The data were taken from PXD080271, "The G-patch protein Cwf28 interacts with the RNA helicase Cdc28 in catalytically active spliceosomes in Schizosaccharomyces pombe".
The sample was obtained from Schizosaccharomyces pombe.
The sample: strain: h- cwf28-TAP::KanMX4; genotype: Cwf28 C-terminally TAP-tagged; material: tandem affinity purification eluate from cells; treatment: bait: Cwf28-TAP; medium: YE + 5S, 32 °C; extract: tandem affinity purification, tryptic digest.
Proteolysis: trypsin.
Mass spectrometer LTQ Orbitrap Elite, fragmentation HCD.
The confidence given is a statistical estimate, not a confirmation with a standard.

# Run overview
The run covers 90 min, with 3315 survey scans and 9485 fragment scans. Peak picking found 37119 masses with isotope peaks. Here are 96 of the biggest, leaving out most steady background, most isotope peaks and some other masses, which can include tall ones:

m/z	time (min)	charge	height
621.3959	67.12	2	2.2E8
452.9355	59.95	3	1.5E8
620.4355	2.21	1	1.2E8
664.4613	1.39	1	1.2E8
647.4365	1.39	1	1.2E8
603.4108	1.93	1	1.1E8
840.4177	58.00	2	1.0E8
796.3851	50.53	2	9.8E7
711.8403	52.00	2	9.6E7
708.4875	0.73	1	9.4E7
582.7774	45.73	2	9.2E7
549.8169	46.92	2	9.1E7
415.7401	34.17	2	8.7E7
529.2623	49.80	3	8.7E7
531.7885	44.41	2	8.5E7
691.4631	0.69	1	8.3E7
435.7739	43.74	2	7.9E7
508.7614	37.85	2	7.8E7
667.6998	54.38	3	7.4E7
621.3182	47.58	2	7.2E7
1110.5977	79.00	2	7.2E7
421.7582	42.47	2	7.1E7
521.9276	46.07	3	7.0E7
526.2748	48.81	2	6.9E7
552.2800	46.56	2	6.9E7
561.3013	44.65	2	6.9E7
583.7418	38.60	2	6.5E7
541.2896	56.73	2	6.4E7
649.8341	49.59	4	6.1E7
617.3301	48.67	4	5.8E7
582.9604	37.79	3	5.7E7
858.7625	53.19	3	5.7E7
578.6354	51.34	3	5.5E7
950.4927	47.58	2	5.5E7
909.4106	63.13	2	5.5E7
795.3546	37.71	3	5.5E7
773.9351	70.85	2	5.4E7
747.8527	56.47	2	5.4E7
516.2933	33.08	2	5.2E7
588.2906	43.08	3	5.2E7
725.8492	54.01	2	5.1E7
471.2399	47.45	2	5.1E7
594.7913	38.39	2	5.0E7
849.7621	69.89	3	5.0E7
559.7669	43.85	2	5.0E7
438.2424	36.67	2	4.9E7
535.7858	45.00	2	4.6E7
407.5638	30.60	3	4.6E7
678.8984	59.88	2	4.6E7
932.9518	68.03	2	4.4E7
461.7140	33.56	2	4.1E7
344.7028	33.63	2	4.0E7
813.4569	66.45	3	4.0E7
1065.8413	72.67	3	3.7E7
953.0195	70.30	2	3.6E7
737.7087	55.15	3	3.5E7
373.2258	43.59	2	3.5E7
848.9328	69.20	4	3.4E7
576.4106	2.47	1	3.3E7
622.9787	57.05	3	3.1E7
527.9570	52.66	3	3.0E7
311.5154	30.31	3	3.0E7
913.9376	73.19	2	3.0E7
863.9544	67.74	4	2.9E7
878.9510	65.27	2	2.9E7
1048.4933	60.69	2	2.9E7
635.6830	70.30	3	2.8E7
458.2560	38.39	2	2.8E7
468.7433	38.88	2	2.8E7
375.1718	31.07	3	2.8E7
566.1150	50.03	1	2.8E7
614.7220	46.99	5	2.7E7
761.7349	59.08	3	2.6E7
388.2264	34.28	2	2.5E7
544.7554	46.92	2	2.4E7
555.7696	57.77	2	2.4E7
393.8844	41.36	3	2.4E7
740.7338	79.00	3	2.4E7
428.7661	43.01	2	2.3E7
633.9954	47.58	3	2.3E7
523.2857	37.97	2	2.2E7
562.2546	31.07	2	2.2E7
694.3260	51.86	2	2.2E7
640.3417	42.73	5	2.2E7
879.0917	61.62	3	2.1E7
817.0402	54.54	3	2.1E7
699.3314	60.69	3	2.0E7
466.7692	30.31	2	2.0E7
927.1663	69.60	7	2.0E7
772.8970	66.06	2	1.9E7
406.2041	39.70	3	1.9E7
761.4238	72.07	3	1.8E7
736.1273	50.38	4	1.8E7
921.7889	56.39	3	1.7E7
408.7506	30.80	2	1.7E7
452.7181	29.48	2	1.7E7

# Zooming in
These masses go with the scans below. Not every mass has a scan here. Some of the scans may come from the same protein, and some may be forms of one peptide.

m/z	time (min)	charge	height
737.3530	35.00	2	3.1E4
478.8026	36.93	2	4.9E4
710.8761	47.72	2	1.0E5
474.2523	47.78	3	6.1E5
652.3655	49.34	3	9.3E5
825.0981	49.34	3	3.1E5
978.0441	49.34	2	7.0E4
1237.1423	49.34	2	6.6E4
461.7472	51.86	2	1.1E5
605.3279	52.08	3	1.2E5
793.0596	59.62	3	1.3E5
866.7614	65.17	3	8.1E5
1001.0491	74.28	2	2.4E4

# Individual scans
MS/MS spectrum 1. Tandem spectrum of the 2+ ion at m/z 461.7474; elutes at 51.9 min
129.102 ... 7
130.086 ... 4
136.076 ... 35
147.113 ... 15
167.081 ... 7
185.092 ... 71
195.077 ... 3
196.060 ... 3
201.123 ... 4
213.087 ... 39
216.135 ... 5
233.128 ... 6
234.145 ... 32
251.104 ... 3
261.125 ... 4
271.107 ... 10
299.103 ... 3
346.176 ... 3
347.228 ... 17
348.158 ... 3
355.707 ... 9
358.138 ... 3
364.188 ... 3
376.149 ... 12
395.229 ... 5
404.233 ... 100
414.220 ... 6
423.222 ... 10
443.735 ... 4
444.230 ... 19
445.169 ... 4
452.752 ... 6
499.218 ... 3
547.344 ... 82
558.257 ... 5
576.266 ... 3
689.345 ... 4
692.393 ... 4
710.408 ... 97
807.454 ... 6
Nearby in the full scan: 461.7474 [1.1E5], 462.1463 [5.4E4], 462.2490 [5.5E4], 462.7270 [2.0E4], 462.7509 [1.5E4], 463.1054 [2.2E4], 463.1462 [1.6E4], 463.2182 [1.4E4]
Fragment ions: 147.113 (y1 +K); 234.145 (y2 +S); 347.228 (y3 +L); 547.344 (y5 +SL); 710.408 (y6 +Y); 355.707 (y6^2); 807.454 (y7 +P); 404.233 (y7^2); 213.087 (b2 +DP); 376.149 (b3 +Y); 576.266 (b5 +SL); 689.345 (b6 +L); 129.102 (y1-18); 130.086 (y1-17); 216.135 (y2-18); 692.393 (y6-18); 395.229 (y7-18^2); 195.077 (b2-18); 358.138 (b3-18); 445.169 (b4-18); 558.257 (b5-18); 185.092 (a2); 348.158 (a3); 201.123 (internal SL); 233.128 (internal PY-28); 251.104 (internal YS); 261.125 (internal PY); 346.176 (internal YSL-18); 364.188 (internal YSL); 136.076 (Y immonium)
Candidate: DPYSLLSK, 99%

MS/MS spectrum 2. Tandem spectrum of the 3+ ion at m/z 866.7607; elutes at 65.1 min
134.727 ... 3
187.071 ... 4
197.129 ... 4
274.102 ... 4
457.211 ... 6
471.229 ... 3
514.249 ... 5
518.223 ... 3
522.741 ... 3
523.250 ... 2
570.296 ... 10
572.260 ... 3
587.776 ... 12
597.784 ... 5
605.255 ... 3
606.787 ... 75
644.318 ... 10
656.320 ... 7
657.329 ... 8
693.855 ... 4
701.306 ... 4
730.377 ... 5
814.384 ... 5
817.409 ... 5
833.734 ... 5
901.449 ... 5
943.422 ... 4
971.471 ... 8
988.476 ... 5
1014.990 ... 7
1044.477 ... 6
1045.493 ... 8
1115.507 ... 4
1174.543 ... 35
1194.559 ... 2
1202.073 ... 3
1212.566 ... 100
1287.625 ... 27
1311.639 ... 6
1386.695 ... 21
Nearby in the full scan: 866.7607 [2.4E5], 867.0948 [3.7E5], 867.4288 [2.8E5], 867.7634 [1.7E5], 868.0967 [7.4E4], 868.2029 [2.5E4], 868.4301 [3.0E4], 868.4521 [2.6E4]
Fragment ions: 572.260 (y4); 701.306 (y5 +E); 814.384 (y6 +L); 943.422 (y7 +E); 1044.477 (y8 +T); 522.741 (y8^2); 1115.507 (y9 +A); 1212.566 (y10 +P); 606.787 (y10^2); 1311.639 (y11 +V); 656.320 (y11^2); 971.471 (y17^2); 1014.990 (y18^2 +S); 833.734 (y22^3); 197.129 (b2 +VP); 457.211 (b4 +ME); 570.296 (b5 +I); 657.329 (b6 +S); 901.449 (b8 +PF); 988.476 (b9 +S); 1045.493 (b10 +G); 1174.543 (b11 +E); 1287.625 (b12 +L); 1386.695 (b13 +V); 1194.559 (y10-18); 597.784 (y10-18^2); 187.071 (internal GE); 274.102 (internal SGE); 471.229 (internal PMEI); 518.223 (internal PFSGE)
Candidate: VPMEISPFSGELVPATELEEHMR, 80%; PVMEISPFSGELVPATELEEHMR, 15%

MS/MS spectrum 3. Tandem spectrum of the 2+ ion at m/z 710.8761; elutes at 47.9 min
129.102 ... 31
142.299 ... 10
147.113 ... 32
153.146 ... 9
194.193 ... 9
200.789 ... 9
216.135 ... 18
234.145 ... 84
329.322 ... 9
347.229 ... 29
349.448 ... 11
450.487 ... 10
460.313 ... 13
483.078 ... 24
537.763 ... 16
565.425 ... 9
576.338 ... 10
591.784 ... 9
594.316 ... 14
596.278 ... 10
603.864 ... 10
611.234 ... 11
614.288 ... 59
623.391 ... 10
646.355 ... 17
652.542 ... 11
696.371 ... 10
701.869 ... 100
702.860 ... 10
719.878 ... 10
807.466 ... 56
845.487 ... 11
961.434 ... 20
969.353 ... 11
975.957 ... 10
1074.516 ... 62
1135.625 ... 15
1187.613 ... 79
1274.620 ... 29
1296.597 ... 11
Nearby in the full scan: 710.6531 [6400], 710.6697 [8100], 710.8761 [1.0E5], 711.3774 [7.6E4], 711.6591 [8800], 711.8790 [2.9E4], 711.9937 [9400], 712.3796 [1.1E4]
Relative to scan 1, this peptide measures about 498.26 Da heavier. Recurring here: scan 1's y1, y2, y3 and y7. Shifted by that mass: that scan's b5 to 1074.516 (b9 here), b6 to 1187.613 (b10 here).
Fragment ions: 147.113 (y1 +K); 234.145 (y2 +S); 347.229 (y3 +L); 460.313 (y4 +L); 807.466 (y7 +PYS); 646.355 (y11^2); 614.288 (b5); 961.434 (b8 +PYS); 1074.516 (b9 +L); 537.763 (b9^2); 1187.613 (b10 +L); 594.316 (b10^2); 1274.620 (b11 +S); 129.102 (y1-18); 216.135 (y2-18); 596.278 (b5-18); 701.869 (p-18^2)
Candidate: ENVRDPYSLLSK, 99%

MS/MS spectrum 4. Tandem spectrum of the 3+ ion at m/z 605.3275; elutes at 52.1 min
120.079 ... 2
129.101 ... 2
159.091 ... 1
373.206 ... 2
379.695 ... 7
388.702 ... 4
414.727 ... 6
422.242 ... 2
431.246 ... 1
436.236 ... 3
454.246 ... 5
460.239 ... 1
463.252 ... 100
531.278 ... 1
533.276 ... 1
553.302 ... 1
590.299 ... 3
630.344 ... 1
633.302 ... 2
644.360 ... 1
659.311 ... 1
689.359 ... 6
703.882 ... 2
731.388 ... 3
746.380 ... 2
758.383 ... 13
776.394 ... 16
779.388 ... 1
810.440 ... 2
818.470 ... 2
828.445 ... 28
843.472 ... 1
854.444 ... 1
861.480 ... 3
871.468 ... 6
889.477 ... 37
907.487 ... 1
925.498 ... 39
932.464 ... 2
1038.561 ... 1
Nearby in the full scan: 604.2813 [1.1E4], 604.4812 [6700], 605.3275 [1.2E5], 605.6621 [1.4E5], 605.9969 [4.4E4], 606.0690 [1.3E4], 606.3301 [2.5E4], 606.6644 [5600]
Fragment ions: 373.206 (y3 +PEK); 460.239 (y4 +S); 531.278 (y5 +A); 644.360 (y6 +L); 731.388 (y7 +S); 828.445 (y8 +P); 414.727 (y8^2); 925.498 (y9 +P); 463.252 (y9^2); 533.276 (b4); 590.299 (b5 +G); 689.359 (b6 +V); 776.394 (b7 +S); 388.702 (b7^2); 889.477 (b8 +L); 129.101 (y1-18); 810.440 (y8-18); 907.487 (y9-18); 454.246 (y9-18^2); 120.079 (b2-18^2); 758.383 (b7-18); 379.695 (b7-18^2); 871.468 (b8-18); 436.236 (b8-18^2); 861.480 (a8)
Candidate: KQEFGVSLPPSLASPEK, 99%

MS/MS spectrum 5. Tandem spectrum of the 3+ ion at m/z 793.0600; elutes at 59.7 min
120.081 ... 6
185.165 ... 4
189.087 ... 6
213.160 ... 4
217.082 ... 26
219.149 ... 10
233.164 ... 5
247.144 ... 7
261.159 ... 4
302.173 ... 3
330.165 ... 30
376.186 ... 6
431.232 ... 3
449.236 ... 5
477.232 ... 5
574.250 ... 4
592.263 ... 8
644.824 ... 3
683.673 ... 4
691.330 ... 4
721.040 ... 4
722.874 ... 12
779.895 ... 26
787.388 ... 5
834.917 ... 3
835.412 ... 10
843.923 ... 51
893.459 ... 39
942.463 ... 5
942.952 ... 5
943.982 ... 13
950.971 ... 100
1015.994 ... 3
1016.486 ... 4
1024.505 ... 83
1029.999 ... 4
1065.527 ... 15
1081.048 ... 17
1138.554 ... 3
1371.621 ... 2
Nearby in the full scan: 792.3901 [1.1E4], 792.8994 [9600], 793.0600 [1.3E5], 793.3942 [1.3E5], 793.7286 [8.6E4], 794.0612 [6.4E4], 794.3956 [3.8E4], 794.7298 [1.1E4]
Fragment ions: 644.824 (y10^2); 722.874 (y12^2 +GV); 779.895 (y13^2 +N); 843.923 (y14^2 +Q); 893.459 (y15^2 +V); 950.971 (y16^2 +D); 1024.505 (y17^2 +F); 1081.048 (y18^2 +L); 1138.554 (y19^2 +D); 217.082 (b2 +TD); 330.165 (b3 +L); 477.232 (b4 +F); 592.263 (b5 +D); 691.330 (b6 +V); 942.463 (y7-17); 834.917 (y14-18^2); 835.412 (y14-17^2); 1015.994 (y17-17^2); 574.250 (b5-18); 189.087 (a2); 302.173 (a3); 449.236 (a4); 787.388 (p-17^3); 233.164 (internal LF-28); 261.159 (internal LF); 376.186 (internal DLF); 120.081 (F immonium)
Candidate: TDLFDVQNGVEISQEEIERR, 90%

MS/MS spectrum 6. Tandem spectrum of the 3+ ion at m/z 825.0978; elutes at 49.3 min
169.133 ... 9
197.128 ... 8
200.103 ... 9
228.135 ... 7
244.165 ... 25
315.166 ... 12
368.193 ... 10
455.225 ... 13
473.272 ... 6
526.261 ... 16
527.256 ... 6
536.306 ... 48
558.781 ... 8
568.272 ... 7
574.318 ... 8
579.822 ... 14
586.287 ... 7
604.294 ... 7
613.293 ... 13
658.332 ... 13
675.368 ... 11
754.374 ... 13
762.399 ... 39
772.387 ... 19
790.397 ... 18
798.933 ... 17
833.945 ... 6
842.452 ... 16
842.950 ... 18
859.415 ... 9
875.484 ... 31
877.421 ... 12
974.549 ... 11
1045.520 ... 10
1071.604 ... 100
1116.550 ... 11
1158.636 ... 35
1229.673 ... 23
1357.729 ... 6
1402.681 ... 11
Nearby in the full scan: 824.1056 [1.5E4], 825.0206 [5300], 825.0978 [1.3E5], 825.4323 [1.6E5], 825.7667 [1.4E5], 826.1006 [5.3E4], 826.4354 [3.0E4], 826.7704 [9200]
Fragment ions: 244.165 (y2 +PK); 473.272 (y4 +TQ); 574.318 (y5 +T); 675.368 (y6 +T); 762.399 (y7 +S); 875.484 (y8 +L); 974.549 (y9 +V); 1071.604 (y10 +P); 536.306 (y10^2); 1158.636 (y11 +S); 579.822 (y11^2); 1229.673 (y12 +A); 1357.729 (y13 +Q); 798.933 (y16^2 +PAA); 842.452 (y17^2 +S); 228.135 (b3 +GGI); 315.166 (b4 +S); 604.294 (b7 +STT); 790.397 (b9 +SV); 877.421 (b10 +S); 1045.520 (b12 +PA); 1116.550 (b13 +A); 1402.681 (b16 +QAS); 586.287 (b7-18); 772.387 (b9-18); 859.415 (b10-18); 169.133 (internal PV-28); 197.128 (internal PV); 200.103 (internal AQ); 368.193 (internal PAAQ); 526.261 (internal PAAQAS); 842.950 (y17^2 isotope)
Candidate: GGISSTTSVSPAAQASPVLSTTTQPK, 99%

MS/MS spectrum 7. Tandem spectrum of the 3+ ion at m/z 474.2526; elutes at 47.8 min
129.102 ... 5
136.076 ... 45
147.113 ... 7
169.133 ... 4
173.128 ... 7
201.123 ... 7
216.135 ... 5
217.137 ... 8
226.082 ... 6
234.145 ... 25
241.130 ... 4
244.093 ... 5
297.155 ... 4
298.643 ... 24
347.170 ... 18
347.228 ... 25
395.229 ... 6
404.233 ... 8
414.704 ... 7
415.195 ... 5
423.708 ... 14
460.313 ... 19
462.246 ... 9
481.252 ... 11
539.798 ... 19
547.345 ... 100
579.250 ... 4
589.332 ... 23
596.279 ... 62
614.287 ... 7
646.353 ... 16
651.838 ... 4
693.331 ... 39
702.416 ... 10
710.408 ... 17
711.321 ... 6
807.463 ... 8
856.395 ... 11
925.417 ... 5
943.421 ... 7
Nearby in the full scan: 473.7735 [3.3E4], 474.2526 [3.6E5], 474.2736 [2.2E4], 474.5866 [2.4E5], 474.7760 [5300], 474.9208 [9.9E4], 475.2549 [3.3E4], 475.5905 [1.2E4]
The same neutral mass as scan 3, in a different charge state and at about the same time. Shared peaks include that scan's b5, y1, y2, y3, y4, y7 and y11^2.
Fragment ions: 147.113 (y1 +K); 234.145 (y2 +S); 347.228 (y3 +L); 460.313 (y4 +L); 547.345 (y5 +S); 710.408 (y6 +Y); 807.463 (y7 +P); 404.233 (y7^2); 539.798 (y9^2 +RD); 589.332 (y10^2 +V); 646.353 (y11^2 +N); 244.093 (b2 +EN); 614.287 (b5 +VRD); 129.102 (y1-18); 216.135 (y2-18); 395.229 (y7-18^2); 226.082 (b2-18); 481.252 (b4-18); 241.130 (b4-18^2); 596.279 (b5-18); 298.643 (b5-18^2); 693.331 (b6-18); 347.170 (b6-18^2); 856.395 (b7-18); 943.421 (b8-18); 173.128 (internal SL-28); 201.123 (internal SL); 136.076 (Y immonium)
Candidate: ENVRDPYSLLSK, 99%

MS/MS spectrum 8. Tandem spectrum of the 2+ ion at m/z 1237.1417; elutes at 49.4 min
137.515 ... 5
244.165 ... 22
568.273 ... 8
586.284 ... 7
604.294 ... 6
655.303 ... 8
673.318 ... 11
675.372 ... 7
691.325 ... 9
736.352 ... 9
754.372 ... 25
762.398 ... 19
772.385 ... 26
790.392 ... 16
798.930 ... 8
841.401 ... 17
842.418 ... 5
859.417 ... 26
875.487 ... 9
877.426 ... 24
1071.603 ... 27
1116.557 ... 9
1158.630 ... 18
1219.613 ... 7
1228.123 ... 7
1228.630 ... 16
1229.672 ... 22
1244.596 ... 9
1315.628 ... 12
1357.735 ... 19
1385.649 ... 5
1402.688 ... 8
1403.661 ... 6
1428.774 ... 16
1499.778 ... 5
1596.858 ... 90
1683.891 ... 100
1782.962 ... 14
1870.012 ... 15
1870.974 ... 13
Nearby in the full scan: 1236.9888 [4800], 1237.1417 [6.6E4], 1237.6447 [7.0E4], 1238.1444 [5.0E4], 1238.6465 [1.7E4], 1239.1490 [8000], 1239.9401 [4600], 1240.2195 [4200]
The same neutral mass as scan 6, in a different charge state and at about the same time. The peaks in common include that scan's y6, y7, y8, y10, y11, y12, y13 and y16^2.
Fragment ions: 244.165 (y2 +PK); 675.372 (y6); 762.398 (y7 +S); 875.487 (y8 +L); 1071.603 (y10 +PV); 1158.630 (y11 +S); 1229.672 (y12 +A); 1357.735 (y13 +Q); 1428.774 (y14 +A); 1596.858 (y16 +PA); 798.930 (y16^2); 1683.891 (y17 +S); 1782.962 (y18 +V); 1870.012 (y19 +S); 604.294 (b7); 691.325 (b8 +S); 790.392 (b9 +V); 877.426 (b10 +S); 1116.557 (b13 +PAA); 1244.596 (b14 +Q); 1315.628 (b15 +A); 1402.688 (b16 +S); 586.284 (b7-18); 673.318 (b8-18); 772.385 (b9-18); 859.417 (b10-18); 1385.649 (b16-17); 1228.123 (p-18^2); 1228.630 (p-17^2)
Candidate: GGISSTTSVSPAAQASPVLSTTTQPK, 99%

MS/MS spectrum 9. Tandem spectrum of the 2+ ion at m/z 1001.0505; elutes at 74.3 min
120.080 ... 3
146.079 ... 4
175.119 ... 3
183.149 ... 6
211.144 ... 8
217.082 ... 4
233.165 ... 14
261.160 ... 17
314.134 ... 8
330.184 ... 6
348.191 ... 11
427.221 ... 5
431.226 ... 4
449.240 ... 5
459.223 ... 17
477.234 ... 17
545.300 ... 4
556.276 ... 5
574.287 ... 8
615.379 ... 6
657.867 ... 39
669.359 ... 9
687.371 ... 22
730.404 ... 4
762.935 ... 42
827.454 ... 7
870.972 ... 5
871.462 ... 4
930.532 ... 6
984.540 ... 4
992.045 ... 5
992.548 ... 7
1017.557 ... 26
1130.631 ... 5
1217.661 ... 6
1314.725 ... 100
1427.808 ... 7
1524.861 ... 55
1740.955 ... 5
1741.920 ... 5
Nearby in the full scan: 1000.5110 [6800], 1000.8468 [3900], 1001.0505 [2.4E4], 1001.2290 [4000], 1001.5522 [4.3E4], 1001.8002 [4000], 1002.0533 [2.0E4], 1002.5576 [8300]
Fragment ions: 175.119 (y1 +R); 615.379 (y5); 730.404 (y6 +D); 930.532 (y8 +SL); 1017.557 (y9 +S); 1130.631 (y10 +I); 1314.725 (y12 +PS); 657.867 (y12^2); 1427.808 (y13 +L); 1524.861 (y14 +P); 762.935 (y14^2); 827.454 (y15^2 +E); 870.972 (y16^2 +S); 261.160 (b2 +LF); 348.191 (b3 +S); 477.234 (b4 +E); 574.287 (b5 +P); 687.371 (b6 +L); 871.462 (b8 +PS); 984.540 (b9 +I); 330.184 (b3-18); 459.223 (b4-18); 556.276 (b5-18); 669.359 (b6-18); 233.165 (a2); 449.240 (a4); 992.045 (p-18^2); 183.149 (internal PL-28); 211.144 (internal PL); 217.082 (internal SE); 314.134 (internal SEP); 427.221 (internal SEPL); 120.080 (F immonium); 992.548 (p-18^2 isotope)
Candidate: LFSEPLPSISSLDLDVLR, 99%

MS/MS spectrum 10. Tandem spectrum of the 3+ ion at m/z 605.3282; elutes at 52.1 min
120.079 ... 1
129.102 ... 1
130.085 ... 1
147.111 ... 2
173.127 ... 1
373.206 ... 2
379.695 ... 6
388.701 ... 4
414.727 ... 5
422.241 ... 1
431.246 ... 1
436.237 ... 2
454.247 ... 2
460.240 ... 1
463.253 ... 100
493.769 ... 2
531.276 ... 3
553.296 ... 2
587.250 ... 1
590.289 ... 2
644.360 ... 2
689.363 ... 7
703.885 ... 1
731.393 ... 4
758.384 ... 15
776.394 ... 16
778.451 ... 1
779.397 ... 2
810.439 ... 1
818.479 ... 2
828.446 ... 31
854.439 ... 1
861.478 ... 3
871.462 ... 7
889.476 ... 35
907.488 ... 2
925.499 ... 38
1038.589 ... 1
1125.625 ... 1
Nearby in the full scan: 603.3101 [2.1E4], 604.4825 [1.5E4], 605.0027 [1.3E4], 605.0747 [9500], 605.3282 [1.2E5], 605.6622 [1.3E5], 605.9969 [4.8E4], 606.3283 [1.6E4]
Same precursor as scan 4 and at about the same time. The peaks in common include that scan's y4, y5, y6, y7, y8, y8^2, y9 and y9^2.
Fragment ions: 147.111 (y1 +K); 373.206 (y3 +PE); 460.240 (y4 +S); 531.276 (y5 +A); 644.360 (y6 +L); 731.393 (y7 +S); 828.446 (y8 +P); 414.727 (y8^2); 925.499 (y9 +P); 463.253 (y9^2); 1038.589 (y10 +L); 1125.625 (y11 +S); 590.289 (b5); 689.363 (b6 +V); 776.394 (b7 +S); 388.701 (b7^2); 889.476 (b8 +L); 493.769 (b9^2 +P); 129.102 (y1-18); 130.085 (y1-17); 810.439 (y8-18); 907.488 (y9-18); 454.247 (y9-18^2); 120.079 (b2-18^2); 758.384 (b7-18); 379.695 (b7-18^2); 871.462 (b8-18); 436.237 (b8-18^2); 861.478 (a8); 553.296 (internal PPSLAS)
Candidate: KQEFGVSLPPSLASPEK, 99%

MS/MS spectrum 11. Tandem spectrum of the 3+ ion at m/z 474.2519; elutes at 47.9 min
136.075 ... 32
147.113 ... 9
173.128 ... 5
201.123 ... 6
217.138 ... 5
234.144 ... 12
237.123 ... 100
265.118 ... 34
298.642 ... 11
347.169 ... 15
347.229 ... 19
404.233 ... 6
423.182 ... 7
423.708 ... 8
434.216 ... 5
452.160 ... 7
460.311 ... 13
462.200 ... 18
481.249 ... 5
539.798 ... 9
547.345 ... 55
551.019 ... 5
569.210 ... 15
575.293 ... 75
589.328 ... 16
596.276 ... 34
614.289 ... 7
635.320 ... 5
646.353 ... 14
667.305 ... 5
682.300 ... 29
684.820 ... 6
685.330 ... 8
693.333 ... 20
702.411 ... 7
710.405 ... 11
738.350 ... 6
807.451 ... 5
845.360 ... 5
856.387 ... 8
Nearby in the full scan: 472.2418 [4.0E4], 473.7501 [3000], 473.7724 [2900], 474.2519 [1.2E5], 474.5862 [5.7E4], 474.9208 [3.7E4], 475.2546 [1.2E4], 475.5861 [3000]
Same precursor as scan 7 and at about the same time. Recurring here: that scan's y4, y5, y6, y7, y7^2, y9^2, y10^2 and y11^2.
Fragment ions: 147.113 (y1 +K); 234.144 (y2 +S); 347.229 (y3 +L); 460.311 (y4 +L); 547.345 (y5 +S); 710.405 (y6 +Y); 807.451 (y7 +P); 404.233 (y7^2); 539.798 (y9^2 +RD); 589.328 (y10^2 +V); 646.353 (y11^2 +N); 614.289 (b5); 481.249 (b4-18); 596.276 (b5-18); 298.642 (b5-18^2); 693.333 (b6-18); 347.169 (b6-18^2); 856.387 (b7-18); 173.128 (internal SL-28); 201.123 (internal SL); 136.075 (Y immonium)
Candidate: ENVRDPYSLLSK, 99%

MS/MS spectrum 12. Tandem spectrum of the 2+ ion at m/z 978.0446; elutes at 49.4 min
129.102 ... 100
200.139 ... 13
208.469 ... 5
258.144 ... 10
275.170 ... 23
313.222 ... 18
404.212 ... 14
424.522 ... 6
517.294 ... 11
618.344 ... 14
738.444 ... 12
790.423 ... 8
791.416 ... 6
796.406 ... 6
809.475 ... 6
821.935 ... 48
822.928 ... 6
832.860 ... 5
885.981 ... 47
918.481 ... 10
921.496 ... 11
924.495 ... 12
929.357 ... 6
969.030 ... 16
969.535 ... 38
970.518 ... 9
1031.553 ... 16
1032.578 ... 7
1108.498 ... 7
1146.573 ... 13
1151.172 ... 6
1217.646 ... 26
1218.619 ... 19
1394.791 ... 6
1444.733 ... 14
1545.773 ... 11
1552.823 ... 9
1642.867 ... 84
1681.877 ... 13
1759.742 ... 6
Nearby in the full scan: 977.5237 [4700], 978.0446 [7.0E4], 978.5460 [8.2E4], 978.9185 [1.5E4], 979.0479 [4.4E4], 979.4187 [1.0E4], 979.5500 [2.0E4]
Fragment ions: 275.170 (y2 +QK); 404.212 (y3 +E); 517.294 (y4 +L); 618.344 (y5 +T); 790.423 (y7 +TA); 918.481 (y8 +Q); 1031.553 (y9 +L); 1146.573 (y10 +D); 1217.646 (y11 +A); 1444.733 (y13 +NL); 1642.867 (y15 +PT); 821.935 (y15^2); 885.981 (y16^2 +K); 921.496 (y17^2 +A); 313.222 (b3 +LAK); 738.444 (b7); 809.475 (b8 +A); 924.495 (b9 +D); 129.102 (y1-18); 258.144 (y2-17); 969.030 (p-18^2); 969.535 (p-17^2); 200.139 (internal AK)
Candidate: LAKPTNLADLQTATLEQK, 99%

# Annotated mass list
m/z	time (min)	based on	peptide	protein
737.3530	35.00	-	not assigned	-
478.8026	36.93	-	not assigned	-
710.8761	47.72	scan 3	ENVRDPYSLLSK	sap114
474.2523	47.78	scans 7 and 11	ENVRDPYSLLSK	sap114
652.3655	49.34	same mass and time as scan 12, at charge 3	LAKPTNLADLQTATLEQK	sap114
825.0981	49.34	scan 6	GGISSTTSVSPAAQASPVLSTTTQPK	sap114
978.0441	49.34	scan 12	LAKPTNLADLQTATLEQK	sap114
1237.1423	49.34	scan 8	GGISSTTSVSPAAQASPVLSTTTQPK	sap114
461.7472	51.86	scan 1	DPYSLLSK	sap114
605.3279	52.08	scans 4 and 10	KQEFGVSLPPSLASPEK	sap114
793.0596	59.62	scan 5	TDLFDVQNGVEISQEEIERR	sap114
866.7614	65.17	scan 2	VPMEISPFSGELVPATELEEHMR (uncertain)	sap114, if the peptide is right
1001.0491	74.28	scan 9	LFSEPLPSISSLDLDVLR	sap114

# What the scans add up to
- Scans 1, 3, 4, 5, 6, 7, 8, 9, 10, 11 and 12: 7 peptides of Pre-mRNA-splicing factor sap114 (sap114, O13900). These scans cover residues 132-149, 213-224, 278-295, 326-368 and 444-463 of its 481 residues. Scan 2 may belong here too.